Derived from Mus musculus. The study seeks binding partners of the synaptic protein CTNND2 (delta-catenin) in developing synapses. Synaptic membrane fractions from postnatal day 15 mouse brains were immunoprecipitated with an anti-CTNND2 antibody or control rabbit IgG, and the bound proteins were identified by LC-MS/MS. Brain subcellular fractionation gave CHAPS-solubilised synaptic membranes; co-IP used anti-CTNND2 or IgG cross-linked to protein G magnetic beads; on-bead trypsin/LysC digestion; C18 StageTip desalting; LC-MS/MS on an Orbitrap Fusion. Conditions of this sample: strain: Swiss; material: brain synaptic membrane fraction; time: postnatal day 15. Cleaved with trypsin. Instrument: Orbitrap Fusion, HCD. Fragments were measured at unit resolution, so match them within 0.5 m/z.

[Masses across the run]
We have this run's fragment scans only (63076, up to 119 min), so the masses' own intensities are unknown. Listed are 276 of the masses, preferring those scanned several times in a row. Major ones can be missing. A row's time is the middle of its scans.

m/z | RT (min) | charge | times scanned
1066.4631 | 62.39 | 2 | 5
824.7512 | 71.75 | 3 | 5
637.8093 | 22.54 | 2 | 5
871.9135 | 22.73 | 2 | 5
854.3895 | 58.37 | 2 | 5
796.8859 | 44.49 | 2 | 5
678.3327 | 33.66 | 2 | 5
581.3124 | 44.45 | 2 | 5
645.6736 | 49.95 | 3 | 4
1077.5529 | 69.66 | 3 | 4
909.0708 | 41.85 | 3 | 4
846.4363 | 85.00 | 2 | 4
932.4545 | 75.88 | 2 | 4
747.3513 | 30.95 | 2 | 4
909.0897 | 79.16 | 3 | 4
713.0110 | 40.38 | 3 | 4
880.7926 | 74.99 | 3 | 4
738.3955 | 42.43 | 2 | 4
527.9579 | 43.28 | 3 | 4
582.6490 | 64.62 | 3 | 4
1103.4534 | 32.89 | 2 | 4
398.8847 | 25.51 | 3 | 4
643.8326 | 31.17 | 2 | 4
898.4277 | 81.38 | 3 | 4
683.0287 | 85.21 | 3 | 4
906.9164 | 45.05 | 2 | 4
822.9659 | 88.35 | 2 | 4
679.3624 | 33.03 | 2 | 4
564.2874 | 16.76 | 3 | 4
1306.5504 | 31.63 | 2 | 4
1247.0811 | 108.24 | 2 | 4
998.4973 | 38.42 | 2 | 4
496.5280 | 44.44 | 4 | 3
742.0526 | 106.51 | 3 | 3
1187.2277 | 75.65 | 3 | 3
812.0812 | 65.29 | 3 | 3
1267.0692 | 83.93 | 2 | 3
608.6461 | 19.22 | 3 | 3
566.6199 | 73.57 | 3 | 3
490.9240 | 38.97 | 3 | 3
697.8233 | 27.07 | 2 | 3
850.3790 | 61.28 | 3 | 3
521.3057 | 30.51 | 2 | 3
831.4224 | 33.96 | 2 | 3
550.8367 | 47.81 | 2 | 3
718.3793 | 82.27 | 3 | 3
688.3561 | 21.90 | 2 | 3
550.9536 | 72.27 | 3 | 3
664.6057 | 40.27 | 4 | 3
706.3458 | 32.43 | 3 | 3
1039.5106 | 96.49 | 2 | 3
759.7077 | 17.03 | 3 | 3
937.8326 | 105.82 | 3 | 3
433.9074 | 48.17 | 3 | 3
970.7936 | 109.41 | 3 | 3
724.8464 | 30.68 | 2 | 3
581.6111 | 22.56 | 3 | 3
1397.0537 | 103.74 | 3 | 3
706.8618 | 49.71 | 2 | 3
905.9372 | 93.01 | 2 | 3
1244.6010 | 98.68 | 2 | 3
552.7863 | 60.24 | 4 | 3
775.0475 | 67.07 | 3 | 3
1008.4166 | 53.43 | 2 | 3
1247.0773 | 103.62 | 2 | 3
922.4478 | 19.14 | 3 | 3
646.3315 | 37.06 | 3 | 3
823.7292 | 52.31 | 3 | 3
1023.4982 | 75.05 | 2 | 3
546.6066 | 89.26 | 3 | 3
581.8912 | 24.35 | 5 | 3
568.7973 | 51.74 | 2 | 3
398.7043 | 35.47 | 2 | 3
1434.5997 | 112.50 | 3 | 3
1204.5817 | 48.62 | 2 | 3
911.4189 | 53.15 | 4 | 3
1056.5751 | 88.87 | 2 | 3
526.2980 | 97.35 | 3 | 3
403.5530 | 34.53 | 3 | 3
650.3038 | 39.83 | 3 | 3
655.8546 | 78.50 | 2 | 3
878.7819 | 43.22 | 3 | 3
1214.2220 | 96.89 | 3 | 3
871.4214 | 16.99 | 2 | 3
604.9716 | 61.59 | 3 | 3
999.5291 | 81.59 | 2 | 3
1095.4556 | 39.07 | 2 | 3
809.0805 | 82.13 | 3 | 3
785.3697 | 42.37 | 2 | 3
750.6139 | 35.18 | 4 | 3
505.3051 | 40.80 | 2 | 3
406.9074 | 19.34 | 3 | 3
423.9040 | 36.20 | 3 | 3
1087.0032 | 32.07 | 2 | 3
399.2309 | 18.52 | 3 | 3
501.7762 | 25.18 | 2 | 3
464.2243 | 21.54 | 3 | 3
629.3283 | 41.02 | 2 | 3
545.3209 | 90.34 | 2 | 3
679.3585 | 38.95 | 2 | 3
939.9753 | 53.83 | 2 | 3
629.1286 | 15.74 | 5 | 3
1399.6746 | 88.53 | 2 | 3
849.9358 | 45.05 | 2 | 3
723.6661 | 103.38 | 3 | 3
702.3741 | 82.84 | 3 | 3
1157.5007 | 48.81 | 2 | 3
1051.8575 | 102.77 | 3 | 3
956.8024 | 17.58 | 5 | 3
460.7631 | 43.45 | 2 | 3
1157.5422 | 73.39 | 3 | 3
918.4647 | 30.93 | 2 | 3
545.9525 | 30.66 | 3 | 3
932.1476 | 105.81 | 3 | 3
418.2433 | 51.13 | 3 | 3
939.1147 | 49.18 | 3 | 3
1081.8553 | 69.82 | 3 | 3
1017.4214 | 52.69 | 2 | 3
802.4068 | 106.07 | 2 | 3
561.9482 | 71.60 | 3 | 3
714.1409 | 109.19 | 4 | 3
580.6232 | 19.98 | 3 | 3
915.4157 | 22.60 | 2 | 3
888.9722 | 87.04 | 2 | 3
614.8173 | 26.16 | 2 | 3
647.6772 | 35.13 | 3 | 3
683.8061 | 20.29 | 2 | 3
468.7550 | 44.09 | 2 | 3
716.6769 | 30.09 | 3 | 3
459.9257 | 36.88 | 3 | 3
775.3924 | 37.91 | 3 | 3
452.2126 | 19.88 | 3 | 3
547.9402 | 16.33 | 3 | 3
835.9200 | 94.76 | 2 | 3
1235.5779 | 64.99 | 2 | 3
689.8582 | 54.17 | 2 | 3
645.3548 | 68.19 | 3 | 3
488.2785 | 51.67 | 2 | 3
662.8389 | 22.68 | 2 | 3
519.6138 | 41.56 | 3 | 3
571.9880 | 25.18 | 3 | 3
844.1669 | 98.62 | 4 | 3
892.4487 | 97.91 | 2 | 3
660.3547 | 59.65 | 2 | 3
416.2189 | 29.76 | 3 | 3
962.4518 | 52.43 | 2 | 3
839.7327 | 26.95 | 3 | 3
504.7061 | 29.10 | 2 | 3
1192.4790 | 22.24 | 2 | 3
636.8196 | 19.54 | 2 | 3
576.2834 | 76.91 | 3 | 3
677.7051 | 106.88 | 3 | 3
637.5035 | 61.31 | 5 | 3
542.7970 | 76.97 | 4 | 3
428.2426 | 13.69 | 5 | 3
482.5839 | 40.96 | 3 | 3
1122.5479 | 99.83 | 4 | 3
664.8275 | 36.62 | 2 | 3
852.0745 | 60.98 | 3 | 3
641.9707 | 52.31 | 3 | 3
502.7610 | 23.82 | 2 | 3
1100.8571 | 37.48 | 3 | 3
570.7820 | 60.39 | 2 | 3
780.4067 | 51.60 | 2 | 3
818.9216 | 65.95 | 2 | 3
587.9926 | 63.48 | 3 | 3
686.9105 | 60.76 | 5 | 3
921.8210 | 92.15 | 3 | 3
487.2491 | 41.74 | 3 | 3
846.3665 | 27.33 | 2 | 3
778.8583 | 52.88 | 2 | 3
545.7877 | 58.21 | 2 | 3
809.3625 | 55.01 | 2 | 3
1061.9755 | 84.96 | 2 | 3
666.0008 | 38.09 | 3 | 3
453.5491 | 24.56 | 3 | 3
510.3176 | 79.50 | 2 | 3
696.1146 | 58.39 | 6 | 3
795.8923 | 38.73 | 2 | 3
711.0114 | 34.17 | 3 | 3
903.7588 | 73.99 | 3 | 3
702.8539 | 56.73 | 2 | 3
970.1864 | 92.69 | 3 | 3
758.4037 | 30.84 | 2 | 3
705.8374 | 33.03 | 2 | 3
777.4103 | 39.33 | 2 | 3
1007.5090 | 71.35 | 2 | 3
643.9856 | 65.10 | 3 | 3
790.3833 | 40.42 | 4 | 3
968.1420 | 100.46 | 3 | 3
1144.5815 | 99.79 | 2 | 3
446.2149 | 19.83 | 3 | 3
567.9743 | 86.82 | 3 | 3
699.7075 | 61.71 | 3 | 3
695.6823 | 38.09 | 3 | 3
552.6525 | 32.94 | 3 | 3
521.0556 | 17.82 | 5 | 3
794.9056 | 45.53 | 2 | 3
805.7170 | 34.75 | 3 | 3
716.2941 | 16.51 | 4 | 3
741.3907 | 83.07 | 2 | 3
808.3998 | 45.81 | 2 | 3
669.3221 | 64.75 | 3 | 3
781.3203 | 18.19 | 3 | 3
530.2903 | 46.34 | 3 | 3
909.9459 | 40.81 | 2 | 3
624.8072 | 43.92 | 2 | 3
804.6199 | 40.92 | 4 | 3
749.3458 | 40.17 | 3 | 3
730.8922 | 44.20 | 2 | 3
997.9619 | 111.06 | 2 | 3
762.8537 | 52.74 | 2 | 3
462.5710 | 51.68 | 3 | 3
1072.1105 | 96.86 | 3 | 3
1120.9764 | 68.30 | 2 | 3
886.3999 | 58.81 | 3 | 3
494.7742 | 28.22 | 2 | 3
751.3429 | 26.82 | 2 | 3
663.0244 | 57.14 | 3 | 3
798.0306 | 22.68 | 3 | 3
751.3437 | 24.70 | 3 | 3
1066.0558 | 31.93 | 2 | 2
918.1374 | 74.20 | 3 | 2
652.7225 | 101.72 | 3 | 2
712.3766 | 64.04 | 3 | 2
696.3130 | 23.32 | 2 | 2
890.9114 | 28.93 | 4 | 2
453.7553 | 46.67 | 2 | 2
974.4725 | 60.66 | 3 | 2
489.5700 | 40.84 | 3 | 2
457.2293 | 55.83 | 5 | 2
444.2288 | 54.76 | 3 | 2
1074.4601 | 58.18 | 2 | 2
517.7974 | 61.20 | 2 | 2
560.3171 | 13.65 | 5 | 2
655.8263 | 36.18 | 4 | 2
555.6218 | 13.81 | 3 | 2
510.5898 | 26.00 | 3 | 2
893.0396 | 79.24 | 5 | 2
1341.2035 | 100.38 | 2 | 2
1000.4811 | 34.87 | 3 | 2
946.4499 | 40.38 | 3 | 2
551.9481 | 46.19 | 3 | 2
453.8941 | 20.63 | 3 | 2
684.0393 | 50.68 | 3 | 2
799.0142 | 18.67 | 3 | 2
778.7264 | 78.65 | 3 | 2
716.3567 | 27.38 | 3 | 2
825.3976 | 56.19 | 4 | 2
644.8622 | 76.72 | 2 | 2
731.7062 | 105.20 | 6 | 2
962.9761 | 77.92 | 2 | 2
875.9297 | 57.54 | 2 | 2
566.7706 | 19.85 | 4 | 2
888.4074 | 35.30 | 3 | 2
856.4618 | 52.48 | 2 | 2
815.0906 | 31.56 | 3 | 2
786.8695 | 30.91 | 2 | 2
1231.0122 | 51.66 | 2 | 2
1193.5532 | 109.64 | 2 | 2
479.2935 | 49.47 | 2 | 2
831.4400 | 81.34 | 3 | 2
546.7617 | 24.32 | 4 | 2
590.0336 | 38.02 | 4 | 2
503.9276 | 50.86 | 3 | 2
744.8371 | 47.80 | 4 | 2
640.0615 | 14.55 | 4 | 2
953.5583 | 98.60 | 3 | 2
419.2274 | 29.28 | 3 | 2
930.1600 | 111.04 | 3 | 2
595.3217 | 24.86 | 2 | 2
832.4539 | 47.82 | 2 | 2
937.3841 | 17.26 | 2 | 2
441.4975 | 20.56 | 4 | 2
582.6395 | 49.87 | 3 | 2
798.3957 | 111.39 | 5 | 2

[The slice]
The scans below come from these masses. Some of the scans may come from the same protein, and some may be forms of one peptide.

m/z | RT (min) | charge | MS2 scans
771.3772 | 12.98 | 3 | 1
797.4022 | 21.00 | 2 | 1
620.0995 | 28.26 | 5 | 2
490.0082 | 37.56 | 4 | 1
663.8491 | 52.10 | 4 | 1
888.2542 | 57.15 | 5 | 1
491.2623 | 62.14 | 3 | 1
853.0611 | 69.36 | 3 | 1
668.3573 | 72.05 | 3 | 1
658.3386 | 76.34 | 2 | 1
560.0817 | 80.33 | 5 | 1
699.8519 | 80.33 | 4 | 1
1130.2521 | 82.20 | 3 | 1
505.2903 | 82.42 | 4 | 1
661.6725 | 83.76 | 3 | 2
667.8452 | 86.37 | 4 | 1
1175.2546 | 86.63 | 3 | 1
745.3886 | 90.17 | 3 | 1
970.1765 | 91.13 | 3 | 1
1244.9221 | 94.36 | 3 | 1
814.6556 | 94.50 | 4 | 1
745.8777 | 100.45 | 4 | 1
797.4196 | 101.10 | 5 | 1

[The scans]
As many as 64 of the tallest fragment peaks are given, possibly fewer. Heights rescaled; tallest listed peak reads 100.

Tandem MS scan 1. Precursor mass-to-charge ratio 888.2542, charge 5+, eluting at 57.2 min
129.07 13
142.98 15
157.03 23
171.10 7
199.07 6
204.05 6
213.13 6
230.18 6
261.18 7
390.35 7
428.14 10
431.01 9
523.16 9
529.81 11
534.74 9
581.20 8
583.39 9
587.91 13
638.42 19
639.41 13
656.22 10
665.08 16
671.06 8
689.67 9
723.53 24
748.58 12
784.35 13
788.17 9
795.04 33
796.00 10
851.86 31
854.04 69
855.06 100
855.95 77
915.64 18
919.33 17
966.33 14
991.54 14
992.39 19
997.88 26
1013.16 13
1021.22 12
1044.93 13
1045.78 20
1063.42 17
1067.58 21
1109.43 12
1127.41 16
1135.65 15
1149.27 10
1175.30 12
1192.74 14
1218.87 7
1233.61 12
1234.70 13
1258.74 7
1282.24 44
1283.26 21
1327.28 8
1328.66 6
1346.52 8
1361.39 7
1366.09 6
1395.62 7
Peak assignments: 129.07 y1-H2O, 142.98 a2, 171.10 b2, 261.18 y2, 638.42 y11++, 723.53 b13++, 795.04 b22+++, 855.06 y23+++, 915.64 y16++, 919.33 y8, 997.88 y27+++, 1127.41 b21++, 1135.65 y20++, 1233.61 y22++, 1282.24 y23++, 1346.52 y24++, 1395.62 b26++
Putative peptide: GLPTQQKPDLHETPTTQPPVSESHLAELQDKIQQTEATNK as its M+2 isotope
Estimated confidence: strong

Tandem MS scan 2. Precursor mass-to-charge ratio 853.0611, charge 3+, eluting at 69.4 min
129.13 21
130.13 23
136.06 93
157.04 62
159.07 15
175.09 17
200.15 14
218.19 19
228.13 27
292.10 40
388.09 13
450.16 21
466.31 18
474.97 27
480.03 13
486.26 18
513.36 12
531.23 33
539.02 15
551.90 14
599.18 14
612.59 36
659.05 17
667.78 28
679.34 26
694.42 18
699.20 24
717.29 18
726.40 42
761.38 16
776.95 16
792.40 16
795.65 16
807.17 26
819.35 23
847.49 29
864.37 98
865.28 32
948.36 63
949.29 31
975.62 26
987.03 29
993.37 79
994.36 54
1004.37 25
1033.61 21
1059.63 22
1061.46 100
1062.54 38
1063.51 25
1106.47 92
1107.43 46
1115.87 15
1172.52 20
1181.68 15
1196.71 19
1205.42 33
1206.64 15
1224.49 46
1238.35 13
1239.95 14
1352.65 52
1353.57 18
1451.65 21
Peak assignments: 129.13 y1-H2O, 130.13 y1-NH3, 136.06 imm(Y), 175.09 y3++, 200.15 y2-H2O, 218.19 y2, 450.16 y4, 474.97 b8++, 531.23 b9++, 612.59 b10++, 667.78 y12++ or b11-H2O++, 679.34 y6, 717.29 b12-H2O++, 726.40 b12++, 819.35 b7, 847.49 b14++, 864.37 y8, 865.28 y8 isotope, 948.36 b8, 949.29 b8 isotope, 993.37 y9, 994.36 y9 isotope, 1061.46 b9, 1062.54 b9 isotope, 1106.47 y10, 1107.43 y10 isotope, 1205.42 y11, 1224.49 b10, 1352.65 b11, 1353.57 b11 isotope, 1451.65 b12
Putative peptide: SRESETEELYQVIEGQNDTMAK
Estimated confidence: very strong

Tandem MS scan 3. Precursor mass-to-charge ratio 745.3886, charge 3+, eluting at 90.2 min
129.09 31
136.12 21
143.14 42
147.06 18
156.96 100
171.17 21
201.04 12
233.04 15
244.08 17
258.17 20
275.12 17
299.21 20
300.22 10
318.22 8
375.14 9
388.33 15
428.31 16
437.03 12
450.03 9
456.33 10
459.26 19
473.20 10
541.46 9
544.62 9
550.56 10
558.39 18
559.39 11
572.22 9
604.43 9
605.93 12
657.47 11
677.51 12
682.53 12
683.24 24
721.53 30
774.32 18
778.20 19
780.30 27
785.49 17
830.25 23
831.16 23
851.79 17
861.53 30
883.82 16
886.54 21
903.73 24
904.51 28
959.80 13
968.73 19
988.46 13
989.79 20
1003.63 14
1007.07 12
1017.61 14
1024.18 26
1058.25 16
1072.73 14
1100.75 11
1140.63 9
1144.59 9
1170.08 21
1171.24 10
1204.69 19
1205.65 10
Peak assignments: 129.09 y1-H2O, 143.14 a2, 147.06 y1, 171.17 b2, 258.17 y2-NH3, 275.12 y2, 299.21 b3, 388.33 y3, 428.31 b4, 459.26 y4, 550.56 b10-H2O++ or y10-H2O++, 558.39 y5, 861.53 y8, 968.73 y17++, 1204.69 y11, 1205.65 y11 isotope
Putative peptide: GIQEFLDKVSQQGMDVALQK
Estimated confidence: very strong

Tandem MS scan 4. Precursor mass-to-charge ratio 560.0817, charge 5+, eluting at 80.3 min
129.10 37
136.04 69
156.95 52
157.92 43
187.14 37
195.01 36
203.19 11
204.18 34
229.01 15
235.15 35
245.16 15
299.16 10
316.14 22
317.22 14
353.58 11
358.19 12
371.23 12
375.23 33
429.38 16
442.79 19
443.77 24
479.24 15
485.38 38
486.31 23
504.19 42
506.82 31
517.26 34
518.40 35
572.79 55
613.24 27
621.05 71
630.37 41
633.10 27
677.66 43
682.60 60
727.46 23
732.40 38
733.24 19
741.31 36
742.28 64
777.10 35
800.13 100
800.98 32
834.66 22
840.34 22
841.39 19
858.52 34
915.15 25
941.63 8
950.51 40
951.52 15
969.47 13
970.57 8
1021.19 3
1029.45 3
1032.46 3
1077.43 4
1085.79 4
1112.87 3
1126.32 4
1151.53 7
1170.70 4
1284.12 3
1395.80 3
Peak assignments: 136.04 imm(Y), 358.19 y3-NH3, 375.23 y3, 504.19 y4, 518.40 b13+++, 572.79 b14+++, 633.10 y5, 727.46 b12++, 741.31 y12++, 777.10 b13++, 858.52 b14++, 915.15 b15++, 941.63 b16-H2O++, 950.51 b16++, 1032.46 b17++, 1085.79 y18++
Putative peptide: KERDPFEVDLSHVYLAYTEESLR
Estimated confidence: very strong

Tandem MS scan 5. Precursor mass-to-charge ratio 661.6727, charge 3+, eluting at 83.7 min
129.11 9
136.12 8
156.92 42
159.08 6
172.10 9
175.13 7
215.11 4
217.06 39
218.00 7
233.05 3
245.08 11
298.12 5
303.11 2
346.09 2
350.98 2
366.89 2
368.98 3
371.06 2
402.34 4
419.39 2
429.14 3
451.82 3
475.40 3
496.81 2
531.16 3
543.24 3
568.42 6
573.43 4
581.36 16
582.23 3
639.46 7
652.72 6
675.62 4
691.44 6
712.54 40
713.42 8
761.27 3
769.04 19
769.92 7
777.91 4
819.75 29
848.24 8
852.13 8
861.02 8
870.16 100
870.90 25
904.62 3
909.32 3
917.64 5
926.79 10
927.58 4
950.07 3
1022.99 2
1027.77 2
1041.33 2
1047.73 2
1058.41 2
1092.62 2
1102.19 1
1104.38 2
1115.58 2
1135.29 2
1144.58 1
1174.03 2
Peak assignments: 156.92 y1-H2O, 175.13 y1, 217.06 a2, 245.08 b2, 346.09 b3, 402.34 y3, 429.14 b4-H2O, 581.36 y9++, 712.54 y11++, 769.04 y12++, 819.75 y13++, 861.02 y14-H2O++, 870.16 y14++, 926.79 y15++
Putative peptide: MITTLFDTMRIEELNR
Estimated confidence: very strong

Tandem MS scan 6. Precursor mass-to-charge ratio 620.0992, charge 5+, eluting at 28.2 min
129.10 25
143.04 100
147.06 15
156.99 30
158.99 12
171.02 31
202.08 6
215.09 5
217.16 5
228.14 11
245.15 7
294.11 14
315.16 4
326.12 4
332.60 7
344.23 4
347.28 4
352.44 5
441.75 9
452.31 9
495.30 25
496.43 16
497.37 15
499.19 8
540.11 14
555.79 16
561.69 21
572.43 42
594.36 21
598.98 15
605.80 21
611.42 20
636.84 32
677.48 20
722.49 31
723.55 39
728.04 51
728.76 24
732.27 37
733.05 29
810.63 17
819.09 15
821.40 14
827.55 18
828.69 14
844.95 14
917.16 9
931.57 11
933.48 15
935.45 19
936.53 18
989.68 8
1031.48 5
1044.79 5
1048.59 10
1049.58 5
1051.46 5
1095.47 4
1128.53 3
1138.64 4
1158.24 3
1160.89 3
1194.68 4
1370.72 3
Peak assignments: 129.10 y1-H2O, 143.04 a2, 147.06 y1, 171.02 b2, 294.11 y2, 495.30 y4, 594.36 y5, 636.84 y11++, 722.49 y6, 821.40 y7, 844.95 y15++, 933.48 y25+++, 935.45 y8, 1031.48 y9-NH3, 1048.59 y9, 1049.58 y9 isotope, 1051.46 y19++, 1138.64 b21++, 1370.72 y12-NH3
Putative peptide: AVQNSSRHDGKEVDEGDSHLNVQVSNFK
Estimated confidence: strong

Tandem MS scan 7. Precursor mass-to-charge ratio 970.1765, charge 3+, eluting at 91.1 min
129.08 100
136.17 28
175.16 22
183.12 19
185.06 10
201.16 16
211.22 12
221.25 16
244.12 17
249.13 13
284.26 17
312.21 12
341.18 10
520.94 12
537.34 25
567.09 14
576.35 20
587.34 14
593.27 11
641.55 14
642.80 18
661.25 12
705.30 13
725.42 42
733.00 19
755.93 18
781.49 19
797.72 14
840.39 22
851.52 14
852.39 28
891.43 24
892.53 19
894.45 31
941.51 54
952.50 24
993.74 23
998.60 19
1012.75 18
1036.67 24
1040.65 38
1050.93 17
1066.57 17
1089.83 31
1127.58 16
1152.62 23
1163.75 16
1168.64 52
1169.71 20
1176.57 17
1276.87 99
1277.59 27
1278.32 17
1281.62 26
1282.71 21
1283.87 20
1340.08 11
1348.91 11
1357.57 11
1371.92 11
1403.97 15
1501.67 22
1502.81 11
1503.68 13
Peak assignments: 136.17 imm(Y), 175.16 y1, 201.16 a2, 211.22 b2-H2O, 520.94 y9++, 576.35 b10++, 641.55 y11++, 725.42 y6, 733.00 b13++, 840.39 y7, 851.52 y22+++, 894.45 y23+++, 941.51 y8, 993.74 y17++, 1036.67 b9, 1040.65 y9, 1163.75 y20++, 1168.64 y10, 1169.71 y10 isotope, 1276.87 y22++, 1281.62 y11, 1282.71 y11 isotope, 1501.67 y13, 1502.81 y13 isotope
Putative peptide: DLKPENLLIDQQGYIQVTDFGFAKR
Estimated confidence: very strong

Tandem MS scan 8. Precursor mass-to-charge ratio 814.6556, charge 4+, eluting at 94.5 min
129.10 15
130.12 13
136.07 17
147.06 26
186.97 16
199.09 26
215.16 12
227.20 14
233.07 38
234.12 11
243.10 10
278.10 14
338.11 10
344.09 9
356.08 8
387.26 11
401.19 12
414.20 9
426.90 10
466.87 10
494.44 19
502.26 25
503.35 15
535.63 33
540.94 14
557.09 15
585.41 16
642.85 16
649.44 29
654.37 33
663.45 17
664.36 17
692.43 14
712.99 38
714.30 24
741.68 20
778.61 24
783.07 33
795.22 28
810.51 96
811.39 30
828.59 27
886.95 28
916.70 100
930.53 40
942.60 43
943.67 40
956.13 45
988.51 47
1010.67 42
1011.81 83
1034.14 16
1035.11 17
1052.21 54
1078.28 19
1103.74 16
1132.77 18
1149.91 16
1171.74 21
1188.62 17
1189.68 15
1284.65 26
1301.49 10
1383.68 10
Peak assignments: 129.10 y1-H2O, 136.07 imm(Y), 147.06 y1, 278.10 y2, 401.19 b3, 557.09 y14+++, 663.45 b11++, 712.99 b12++, 778.61 y13++, 795.22 y20+++, 810.51 prec-H2O++++, 916.70 y15++, 956.13 b24+++, 988.51 b8, 1078.28 y18++, 1188.62 b10, 1189.68 b10 isotope
Putative peptide: ERDPFEVDLSHVYLAYTEESLRQSLMK
Estimated confidence: very strong

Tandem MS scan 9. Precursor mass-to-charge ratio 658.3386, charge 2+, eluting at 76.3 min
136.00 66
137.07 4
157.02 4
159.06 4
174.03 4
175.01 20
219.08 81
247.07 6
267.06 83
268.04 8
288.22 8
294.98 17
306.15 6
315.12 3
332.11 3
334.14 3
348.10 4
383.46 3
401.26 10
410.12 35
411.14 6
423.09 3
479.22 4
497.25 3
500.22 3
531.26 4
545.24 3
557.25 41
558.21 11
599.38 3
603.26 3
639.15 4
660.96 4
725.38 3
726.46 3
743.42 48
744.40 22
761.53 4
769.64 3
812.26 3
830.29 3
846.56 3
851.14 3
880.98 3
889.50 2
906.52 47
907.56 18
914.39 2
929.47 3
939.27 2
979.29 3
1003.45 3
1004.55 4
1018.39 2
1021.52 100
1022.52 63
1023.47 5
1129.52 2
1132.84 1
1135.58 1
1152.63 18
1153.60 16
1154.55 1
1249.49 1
Peak assignments: 157.02 y1-H2O, 175.01 y1, 267.06 a2, 288.22 y2, 294.98 b2, 401.26 y3, 410.12 b3, 411.14 b3 isotope, 500.22 y4, 545.24 a4, 557.25 y5, 558.21 y5 isotope, 725.38 y7-H2O, 726.46 y7-NH3, 743.42 y7, 744.40 y7 isotope, 889.50 y8-NH3, 906.52 y8, 907.56 y8 isotope, 1003.45 y9-H2O, 1004.55 y9-NH3, 1021.52 y9, 1022.52 y9 isotope, 1135.58 y10-NH3, 1152.63 y10, 1153.60 y10 isotope
Putative peptide: YMDYSVGVLLR
Estimated confidence: very strong

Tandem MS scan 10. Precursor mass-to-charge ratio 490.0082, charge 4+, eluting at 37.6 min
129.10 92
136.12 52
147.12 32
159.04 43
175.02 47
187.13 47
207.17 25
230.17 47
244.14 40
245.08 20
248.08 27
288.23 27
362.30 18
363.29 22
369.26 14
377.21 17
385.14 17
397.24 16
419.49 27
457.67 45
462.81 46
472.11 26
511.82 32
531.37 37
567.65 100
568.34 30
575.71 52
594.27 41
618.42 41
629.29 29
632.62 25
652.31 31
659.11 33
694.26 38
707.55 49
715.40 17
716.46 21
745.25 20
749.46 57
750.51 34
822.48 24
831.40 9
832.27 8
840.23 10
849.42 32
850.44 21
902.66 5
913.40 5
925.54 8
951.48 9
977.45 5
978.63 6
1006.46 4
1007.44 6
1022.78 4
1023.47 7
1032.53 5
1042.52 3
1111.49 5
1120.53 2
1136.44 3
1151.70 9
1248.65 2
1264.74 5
Peak assignments: 136.12 imm(Y), 175.02 y1, 288.23 y2, 511.82 y8++, 531.37 y4, 568.34 b10++, 594.27 b5, 632.62 b11++ or y10++, 694.26 y5, 822.48 y6, 951.48 y7, 1006.46 b9, 1151.70 y9, 1264.74 y10
Putative peptide: SQQLHVLEAEKYNEIR
Estimated confidence: very strong

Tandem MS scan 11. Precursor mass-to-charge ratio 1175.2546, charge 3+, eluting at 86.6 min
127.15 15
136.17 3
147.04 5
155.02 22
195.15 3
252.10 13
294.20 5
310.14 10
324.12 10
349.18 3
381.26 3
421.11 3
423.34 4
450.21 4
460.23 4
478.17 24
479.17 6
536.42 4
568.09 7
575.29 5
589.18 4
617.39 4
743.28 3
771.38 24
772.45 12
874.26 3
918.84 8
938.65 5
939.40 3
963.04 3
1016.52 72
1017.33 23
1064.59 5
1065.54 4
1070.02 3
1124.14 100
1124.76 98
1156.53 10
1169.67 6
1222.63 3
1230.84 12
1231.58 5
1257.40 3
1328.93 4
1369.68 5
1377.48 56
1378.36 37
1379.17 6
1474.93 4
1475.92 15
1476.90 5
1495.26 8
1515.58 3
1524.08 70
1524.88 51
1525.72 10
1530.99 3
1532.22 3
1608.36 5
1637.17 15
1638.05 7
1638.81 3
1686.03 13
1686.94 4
Peak assignments: 136.17 imm(Y), 147.04 y1, 155.02 b2, 252.10 b3, 310.14 y2, 324.12 y5-H2O++, 349.18 b4, 423.34 y3, 450.21 a5, 460.23 b5-H2O, 478.17 b5, 479.17 b5 isotope, 536.42 y4, 575.29 b6, 771.38 b8, 772.45 b8 isotope, 938.65 y18++, 1016.52 y30+++, 1064.59 b11, 1124.14 y33+++, 1156.53 y34+++, 1230.84 y24++, 1231.58 y10-H2O, 1377.48 y27++, 1524.08 y30++, 1637.17 y32++
Putative peptide: GPPPEPPVPPVPGVSEDEAGGPGSADRAEIELLYK
Estimated confidence: strong

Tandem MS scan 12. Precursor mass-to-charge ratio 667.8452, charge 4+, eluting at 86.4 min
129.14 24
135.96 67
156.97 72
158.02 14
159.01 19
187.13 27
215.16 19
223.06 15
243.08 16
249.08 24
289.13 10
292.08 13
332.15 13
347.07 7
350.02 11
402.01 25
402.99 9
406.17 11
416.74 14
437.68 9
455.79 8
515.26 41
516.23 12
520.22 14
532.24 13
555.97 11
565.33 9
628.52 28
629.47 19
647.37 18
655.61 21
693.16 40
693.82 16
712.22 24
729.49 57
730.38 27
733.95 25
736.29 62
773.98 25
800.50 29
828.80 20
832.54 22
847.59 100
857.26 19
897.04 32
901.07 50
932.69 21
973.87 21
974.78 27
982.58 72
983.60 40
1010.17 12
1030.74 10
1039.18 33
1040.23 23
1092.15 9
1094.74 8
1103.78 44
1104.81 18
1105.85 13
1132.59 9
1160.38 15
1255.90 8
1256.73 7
Peak assignments: 135.96 imm(Y), 156.97 y1-H2O, 159.01 a2, 187.13 b2, 332.15 b3-H2O, 350.02 b3, 416.74 y7++, 515.26 y4-NH3, 516.23 y4-NH3 isotope, 520.22 y13+++, 532.24 y4, 647.37 y5, 655.61 y16+++, 693.16 y17+++, 736.29 y18+++, 773.98 y19+++, 832.54 y7, 857.26 y21+++, 901.07 y15++, 982.58 b8 or y16++, 1039.18 y17++, 1103.78 y18++, 1160.38 y19++
Putative peptide: VSYLEIYNEEVRDLLGKDQTQR
Estimated confidence: very strong

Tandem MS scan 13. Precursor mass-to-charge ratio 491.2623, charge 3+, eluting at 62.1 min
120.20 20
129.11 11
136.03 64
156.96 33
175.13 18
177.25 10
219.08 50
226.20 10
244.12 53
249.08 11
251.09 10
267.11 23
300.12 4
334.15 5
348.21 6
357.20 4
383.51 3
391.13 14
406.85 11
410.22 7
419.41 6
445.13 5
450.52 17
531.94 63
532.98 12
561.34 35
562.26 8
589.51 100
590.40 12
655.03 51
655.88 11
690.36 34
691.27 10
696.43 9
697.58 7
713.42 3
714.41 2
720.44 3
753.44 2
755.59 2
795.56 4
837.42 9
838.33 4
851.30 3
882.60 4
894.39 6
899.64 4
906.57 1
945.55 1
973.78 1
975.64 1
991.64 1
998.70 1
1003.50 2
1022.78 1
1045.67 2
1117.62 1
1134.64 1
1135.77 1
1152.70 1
Compared with scan 9, this peptide measures about 156.10 Da heavier. The peaks in common include that scan's b3 and y1. Moved by the same mass: scan 9's y5 to 713.42 (y6 here), y7 to 899.64 (y8 here).
Peak assignments: 136.03 imm(Y), 156.96 y1-H2O, 175.13 y1, 267.11 a2, 357.20 y6++, 406.85 y7++, 410.22 b3, 450.52 y8++, 531.94 y9++, 589.51 y10++, 655.03 y11++, 696.43 y6-NH3, 713.42 y6, 795.56 y7-NH3, 882.60 y8-NH3, 899.64 y8
Putative peptide: YMDYSVGVLLRR
Estimated confidence: very strong

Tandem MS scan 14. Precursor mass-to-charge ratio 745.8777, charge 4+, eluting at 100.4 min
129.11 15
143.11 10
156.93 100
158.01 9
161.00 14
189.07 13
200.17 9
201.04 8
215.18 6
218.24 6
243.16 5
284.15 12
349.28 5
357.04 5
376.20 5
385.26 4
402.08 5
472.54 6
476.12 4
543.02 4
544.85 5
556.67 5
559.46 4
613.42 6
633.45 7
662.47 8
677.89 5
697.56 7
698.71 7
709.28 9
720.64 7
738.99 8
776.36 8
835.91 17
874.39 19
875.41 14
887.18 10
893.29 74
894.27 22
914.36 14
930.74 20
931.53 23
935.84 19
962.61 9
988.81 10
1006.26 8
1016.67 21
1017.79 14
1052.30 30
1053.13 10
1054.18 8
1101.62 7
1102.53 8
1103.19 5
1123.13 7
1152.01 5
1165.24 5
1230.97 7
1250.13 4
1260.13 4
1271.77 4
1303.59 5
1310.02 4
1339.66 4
Peak assignments: 129.11 y1-H2O, 161.00 a2, 189.07 b2, 200.17 y2-H2O, 218.24 y2, 284.15 b3-H2O, 349.28 y3, 835.91 y23+++, 874.39 y24+++, 893.29 y25+++, 931.53 y16++, 962.61 y8, 1016.67 y18++, 1052.30 y19++, 1101.62 y20++, 1152.01 y21++, 1250.13 b24-H2O++
Putative peptide: STLGDSDTVAGLEKELSNAKEELELMAK as its M+2 isotope
Estimated confidence: strong

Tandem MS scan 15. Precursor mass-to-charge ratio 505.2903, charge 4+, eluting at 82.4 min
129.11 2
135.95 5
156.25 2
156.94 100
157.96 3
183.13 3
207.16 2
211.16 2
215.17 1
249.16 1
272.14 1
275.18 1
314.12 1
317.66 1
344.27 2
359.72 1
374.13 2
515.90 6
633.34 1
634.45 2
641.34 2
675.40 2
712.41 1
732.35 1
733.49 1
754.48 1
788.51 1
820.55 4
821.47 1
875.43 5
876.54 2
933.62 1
Peak assignments: 344.27 y9+++, 515.90 y9++, 820.55 y7, 821.47 y7 isotope, 875.43 b7, 876.54 b7 isotope, 933.62 y8
Putative peptide: YALREIEIPLGELFARK
Estimated confidence: strong

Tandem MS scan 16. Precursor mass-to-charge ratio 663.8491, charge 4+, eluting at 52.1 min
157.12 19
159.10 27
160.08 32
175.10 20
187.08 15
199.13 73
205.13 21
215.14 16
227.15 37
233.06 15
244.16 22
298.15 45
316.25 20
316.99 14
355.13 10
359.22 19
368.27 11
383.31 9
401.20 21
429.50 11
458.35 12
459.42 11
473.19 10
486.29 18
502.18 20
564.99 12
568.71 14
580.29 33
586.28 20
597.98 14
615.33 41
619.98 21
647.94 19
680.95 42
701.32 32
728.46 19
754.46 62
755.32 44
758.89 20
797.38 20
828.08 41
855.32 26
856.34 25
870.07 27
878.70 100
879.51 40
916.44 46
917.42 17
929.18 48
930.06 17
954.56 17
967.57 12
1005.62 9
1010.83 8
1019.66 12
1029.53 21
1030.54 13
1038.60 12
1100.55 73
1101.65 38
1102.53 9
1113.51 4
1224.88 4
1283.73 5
Peak assignments: 157.12 y1-H2O, 159.10 imm(W), 175.10 y1, 401.20 y3, 502.18 y4, 586.28 b5, 615.33 y5, 701.32 b6, 728.46 y6, 855.32 b8, 967.57 y18-H2O++, 1019.66 b19++, 1224.88 y11-NH3, 1283.73 b12
Putative peptide: RWEGGDPGVSNQKTPTTILLTPER
Estimated confidence: strong

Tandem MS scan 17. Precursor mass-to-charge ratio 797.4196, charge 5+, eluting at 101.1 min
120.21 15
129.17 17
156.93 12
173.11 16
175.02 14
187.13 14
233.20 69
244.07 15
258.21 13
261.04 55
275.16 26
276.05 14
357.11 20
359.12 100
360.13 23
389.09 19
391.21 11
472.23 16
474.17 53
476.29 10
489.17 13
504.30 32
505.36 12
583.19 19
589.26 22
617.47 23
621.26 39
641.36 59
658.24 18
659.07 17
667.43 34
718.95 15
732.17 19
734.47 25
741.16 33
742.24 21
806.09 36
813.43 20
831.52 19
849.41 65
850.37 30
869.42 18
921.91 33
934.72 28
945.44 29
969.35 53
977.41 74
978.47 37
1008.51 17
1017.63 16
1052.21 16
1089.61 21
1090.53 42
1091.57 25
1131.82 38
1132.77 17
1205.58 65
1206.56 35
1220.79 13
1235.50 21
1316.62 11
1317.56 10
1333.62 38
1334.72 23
Peak assignments: 120.21 imm(F), 129.17 a1, 175.02 y1, 258.21 a2, 359.12 y3, 360.13 y3 isotope, 472.23 y4, 641.36 y12++, 806.09 y15++, 813.43 b7, 869.42 y8-H2O, 921.91 y25+++, 1089.61 b9, 1131.82 y21++, 1220.79 b10
Putative peptide: RELLMGIFEMGWEKPSPIQ[+0.9840]EESIPIALSGRDILAR
Estimated confidence: weak
Lower-ranked matches: RELLMGIFEMGWEKPSPIQEESIPIALSGRDILAR as its M+1 isotope [very weak]

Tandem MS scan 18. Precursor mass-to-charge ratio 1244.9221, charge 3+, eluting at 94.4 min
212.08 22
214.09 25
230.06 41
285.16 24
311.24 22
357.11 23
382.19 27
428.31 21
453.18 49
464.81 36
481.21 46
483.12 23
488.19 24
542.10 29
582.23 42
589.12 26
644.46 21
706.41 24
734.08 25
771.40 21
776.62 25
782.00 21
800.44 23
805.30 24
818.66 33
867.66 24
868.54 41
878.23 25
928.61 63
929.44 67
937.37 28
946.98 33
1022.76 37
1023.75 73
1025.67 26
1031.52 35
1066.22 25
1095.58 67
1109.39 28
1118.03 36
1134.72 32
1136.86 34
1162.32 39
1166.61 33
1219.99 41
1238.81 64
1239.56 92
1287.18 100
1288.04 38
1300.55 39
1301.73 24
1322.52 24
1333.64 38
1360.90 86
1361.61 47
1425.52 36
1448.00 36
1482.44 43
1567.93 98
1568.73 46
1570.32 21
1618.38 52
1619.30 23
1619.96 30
Peak assignments: 214.09 b3, 311.24 b4-NH3, 357.11 a5, 771.40 b9, 805.30 y7-H2O, 937.37 y8, 1095.58 y10, 1136.86 y21++, 1287.18 y24++, 1360.90 y25++, 1425.52 y26++, 1567.93 y29++, 1618.38 y30++
Putative peptide: GGVNGLTGDLEFGENGGNPNVHFEILGTNYGEELGR
Estimated confidence: strong

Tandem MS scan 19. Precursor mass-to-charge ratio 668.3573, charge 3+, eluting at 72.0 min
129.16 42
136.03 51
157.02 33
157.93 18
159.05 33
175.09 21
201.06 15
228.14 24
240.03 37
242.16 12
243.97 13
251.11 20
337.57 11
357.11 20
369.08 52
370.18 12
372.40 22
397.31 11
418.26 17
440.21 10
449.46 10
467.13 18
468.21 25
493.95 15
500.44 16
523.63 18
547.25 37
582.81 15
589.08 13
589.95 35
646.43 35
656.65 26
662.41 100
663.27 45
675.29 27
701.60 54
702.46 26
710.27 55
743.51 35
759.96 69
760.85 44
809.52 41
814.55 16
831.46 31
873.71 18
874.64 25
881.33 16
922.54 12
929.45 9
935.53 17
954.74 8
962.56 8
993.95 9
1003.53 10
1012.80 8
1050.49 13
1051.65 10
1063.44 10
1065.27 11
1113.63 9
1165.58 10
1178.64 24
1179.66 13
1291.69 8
Peak assignments: 129.16 b2++, 157.02 y1-H2O, 159.05 y3++, 175.09 y1, 228.14 y2-H2O, 240.03 b2-NH3, 369.08 b3-NH3, 370.18 b3-NH3 isotope, 418.26 y4, 467.13 b4-H2O, 468.21 y8++ or b4-NH3, 547.25 y5, 589.95 y10++, 646.43 y11++, 662.41 prec-H2O+++, 675.29 y6, 710.27 y12++, 759.96 y13++, 809.52 y14++, 935.53 y8, 1050.49 b9-H2O, 1051.65 b9-H2O isotope, 1063.44 y9, 1178.64 y10, 1179.66 y10 isotope, 1291.69 y11
Putative peptide: QQEVVQIDQFLKETAAR
Estimated confidence: very strong

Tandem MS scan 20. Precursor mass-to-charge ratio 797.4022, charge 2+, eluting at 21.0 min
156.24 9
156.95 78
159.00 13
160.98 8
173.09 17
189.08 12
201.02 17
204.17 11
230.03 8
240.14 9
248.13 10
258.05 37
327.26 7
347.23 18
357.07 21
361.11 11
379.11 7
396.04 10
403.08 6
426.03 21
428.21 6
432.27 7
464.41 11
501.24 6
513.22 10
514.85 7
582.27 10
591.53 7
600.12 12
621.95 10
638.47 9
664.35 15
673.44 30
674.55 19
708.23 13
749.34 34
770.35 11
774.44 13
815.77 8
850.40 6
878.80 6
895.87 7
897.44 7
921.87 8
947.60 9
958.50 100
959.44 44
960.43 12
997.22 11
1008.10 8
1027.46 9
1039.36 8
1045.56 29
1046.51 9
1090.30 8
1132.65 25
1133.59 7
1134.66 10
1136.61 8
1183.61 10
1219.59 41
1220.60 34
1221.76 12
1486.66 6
Peak assignments: 160.98 a2, 189.08 b2, 230.03 y2-H2O, 248.13 y2 or a3, 258.05 b3-H2O, 347.23 y3, 357.07 b4-H2O, 673.44 y6, 774.44 y7, 958.50 y9, 959.44 y9 isotope, 1027.46 y10-H2O, 1045.56 y10, 1046.51 y10 isotope, 1132.65 y11, 1133.59 y11 isotope, 1219.59 y12, 1220.60 y12 isotope
Putative peptide: TSSVSSSPSTPTQVTK
Estimated confidence: very strong

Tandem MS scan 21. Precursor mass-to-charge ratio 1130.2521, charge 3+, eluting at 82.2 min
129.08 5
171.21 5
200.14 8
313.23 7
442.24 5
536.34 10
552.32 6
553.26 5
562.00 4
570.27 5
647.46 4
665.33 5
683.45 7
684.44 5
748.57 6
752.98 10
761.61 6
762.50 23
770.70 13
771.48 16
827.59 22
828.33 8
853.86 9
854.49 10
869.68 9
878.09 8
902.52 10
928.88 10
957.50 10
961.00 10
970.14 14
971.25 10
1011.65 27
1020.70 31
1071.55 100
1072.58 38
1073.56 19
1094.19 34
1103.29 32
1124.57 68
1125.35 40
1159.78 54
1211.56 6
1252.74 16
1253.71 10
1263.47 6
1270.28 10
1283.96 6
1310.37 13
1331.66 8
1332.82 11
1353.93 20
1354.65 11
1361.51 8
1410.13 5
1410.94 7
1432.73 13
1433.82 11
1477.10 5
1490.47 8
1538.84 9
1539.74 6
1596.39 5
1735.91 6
Peak assignments: 200.14 b2, 313.23 b3, 442.24 b4, 536.34 y9++, 570.27 b5, 665.33 b6-H2O, 683.45 b6, 770.70 b13++ or b7, 827.59 b14++, 828.33 y7-NH3, 878.09 b15++, 928.88 b16++, 957.50 y8-NH3, 970.14 b17-H2O++, 1020.70 b18-H2O++, 1071.55 y9, 1072.58 y9 isotope, 1094.19 b19-H2O++, 1103.29 b19++, 1124.57 prec-H2O+++, 1159.78 b20++, 1252.74 y21++, 1310.37 y22++, 1331.66 y11, 1353.93 y23++, 1410.13 y24++, 1432.73 y12, 1433.82 y12 isotope, 1538.84 y26++, 1735.91 y15
Putative peptide: QALEQISDFRNTHITTTTFIPEQIQTLSR
Estimated confidence: very strong

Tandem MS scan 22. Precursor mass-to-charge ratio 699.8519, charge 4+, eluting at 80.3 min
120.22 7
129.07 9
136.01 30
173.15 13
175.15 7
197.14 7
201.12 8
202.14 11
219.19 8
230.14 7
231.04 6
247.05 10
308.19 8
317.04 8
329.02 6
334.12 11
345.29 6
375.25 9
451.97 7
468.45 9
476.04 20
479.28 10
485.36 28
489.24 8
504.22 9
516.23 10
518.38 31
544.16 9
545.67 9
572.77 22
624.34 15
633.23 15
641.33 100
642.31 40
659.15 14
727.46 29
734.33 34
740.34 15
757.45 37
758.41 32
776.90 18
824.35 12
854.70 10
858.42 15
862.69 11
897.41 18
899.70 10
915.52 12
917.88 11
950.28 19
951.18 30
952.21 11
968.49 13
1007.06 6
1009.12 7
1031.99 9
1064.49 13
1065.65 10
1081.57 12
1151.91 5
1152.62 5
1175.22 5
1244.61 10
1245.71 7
The same neutral mass as scan 4, at another charge and at about the same time. The peaks in common include that scan's b13++, b13+++, b14++, b14+++, b17++, y3, y4 and y5.
Peak assignments: 120.22 imm(F), 136.01 imm(Y), 175.15 y1, 230.14 a2, 317.04 y5++, 375.25 y3, 451.97 b7++, 504.22 y4, 518.38 b13+++, 572.77 b14+++, 633.23 y5, 659.15 b11++, 727.46 b12++, 734.33 y6, 776.90 b13++, 858.42 b14++, 897.41 y7, 968.49 y8, 1031.99 b17++, 1064.49 y9-NH3, 1065.65 y9-NH3 isotope, 1081.57 y9, 1244.61 y10, 1245.71 y10 isotope
Putative peptide: KERDPFEVDLSHVYLAYTEESLR
Estimated confidence: very strong

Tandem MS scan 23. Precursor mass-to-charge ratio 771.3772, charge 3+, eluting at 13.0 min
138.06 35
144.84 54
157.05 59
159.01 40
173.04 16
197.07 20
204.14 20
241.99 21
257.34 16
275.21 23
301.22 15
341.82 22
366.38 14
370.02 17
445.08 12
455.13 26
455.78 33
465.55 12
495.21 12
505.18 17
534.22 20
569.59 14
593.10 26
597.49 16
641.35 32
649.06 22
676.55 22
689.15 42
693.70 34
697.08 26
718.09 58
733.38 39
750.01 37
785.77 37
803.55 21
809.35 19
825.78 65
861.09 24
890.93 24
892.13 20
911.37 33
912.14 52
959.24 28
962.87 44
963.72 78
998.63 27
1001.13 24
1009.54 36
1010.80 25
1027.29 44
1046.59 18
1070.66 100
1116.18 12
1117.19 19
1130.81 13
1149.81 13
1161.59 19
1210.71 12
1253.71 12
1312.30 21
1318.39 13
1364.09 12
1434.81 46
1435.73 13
Peak assignments: 138.06 y2++, 144.84 a2, 173.04 b2, 241.99 b3-H2O, 275.21 y2, 370.02 b5-H2O, 505.18 y9++, 718.09 y13++, 750.01 b9, 825.78 y15++, 861.09 y16++ or b10-NH3, 911.37 y17++, 912.14 y8, 962.87 y18++, 998.63 y19++, 1009.54 y9, 1027.29 y20++, 1070.66 y21++, 1434.81 y13, 1435.73 y13 isotope
Putative peptide: ATSGACTASQPQEAPPKPAEDKK
Estimated confidence: very strong

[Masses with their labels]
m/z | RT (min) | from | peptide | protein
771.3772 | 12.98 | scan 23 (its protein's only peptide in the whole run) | ATSGACTASQPQEAPPKPAEDKK | Clptm1 (rests on one peptide)
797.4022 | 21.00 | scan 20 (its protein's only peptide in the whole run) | TSSVSSSPSTPTQVTK | Prkag2 (rests on one peptide)
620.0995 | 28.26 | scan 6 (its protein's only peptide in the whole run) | AVQNSSRHDGKEVDEGDSHLNVQVSNFK | Mtdh (rests on one peptide)
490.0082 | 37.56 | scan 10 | SQQLHVLEAEKYNEIR | Pde4dip
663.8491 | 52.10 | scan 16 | RWEGGDPGVSNQKTPTTILLTPER | Hspa12a
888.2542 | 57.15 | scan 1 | GLPTQQKPDLHETPTTQPPVSESHLAELQDKIQQTEATNK as its M+2 isotope | Pde4dip
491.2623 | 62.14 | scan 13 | YMDYSVGVLLRR | Grid2
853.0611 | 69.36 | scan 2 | SRESETEELYQVIEGQNDTMAK | Pde4dip
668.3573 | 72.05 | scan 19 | QQEVVQIDQFLKETAAR | Fbxo41
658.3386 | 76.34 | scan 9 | YMDYSVGVLLR | Grid2
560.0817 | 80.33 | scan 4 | KERDPFEVDLSHVYLAYTEESLR | Kif3a
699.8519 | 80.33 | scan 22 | KERDPFEVDLSHVYLAYTEESLR | Kif3a
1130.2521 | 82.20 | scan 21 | QALEQISDFRNTHITTTTFIPEQIQTLSR | Grid2
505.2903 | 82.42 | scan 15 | YALREIEIPLGELFARK | Fbxo41
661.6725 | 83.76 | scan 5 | MITTLFDTMRIEELNR | Grid2
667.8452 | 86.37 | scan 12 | VSYLEIYNEEVRDLLGKDQTQR | Kif3a
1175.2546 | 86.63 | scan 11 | GPPPEPPVPPVPGVSEDEAGGPGSADRAEIELLYK | Adgrl1
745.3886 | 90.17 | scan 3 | GIQEFLDKVSQQGMDVALQK | Grid2
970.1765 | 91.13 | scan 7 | DLKPENLLIDQQGYIQVTDFGFAKR | Prkaca
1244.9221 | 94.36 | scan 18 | GGVNGLTGDLEFGENGGNPNVHFEILGTNYGEELGR | Grid2
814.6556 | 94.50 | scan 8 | ERDPFEVDLSHVYLAYTEESLRQSLMK | Kif3a
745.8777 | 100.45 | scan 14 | STLGDSDTVAGLEKELSNAKEELELMAK as its M+2 isotope | Pde4dip
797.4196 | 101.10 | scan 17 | RELLMGIFEMGWEKPSPIQ[+0.9840]EESIPIALSGRDILAR (only a guess) | Ddx6, if the peptide is right

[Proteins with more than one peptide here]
- Scans 1, 2, 10 and 14: 4 peptides of Myomegalin (Pde4dip, Q80YT7). These scans cover residues 217-256, 292-313, 415-430 and 742-769 of its 2224 residues.
- Scans 3, 5, 9, 13, 18 and 21: 6 peptides of Glutamate receptor ionotropic, delta-2 (Grid2, Q61625). These scans cover residues 180-199, 207-222, 376-411, 540-551 and 914-942 of its 1007 residues.
- Scans 4, 8, 12 and 22: 3 peptides of Kinesin-like protein KIF3A (Kif3a, P28741). These scans cover residues 147-168 and 641-668 of its 701 residues.
- Scans 15 and 19: 2 peptides of F-box only protein 41 (Fbxo41, Q6NS60). These scans cover residues 143-159 and 299-315 of its 873 residues.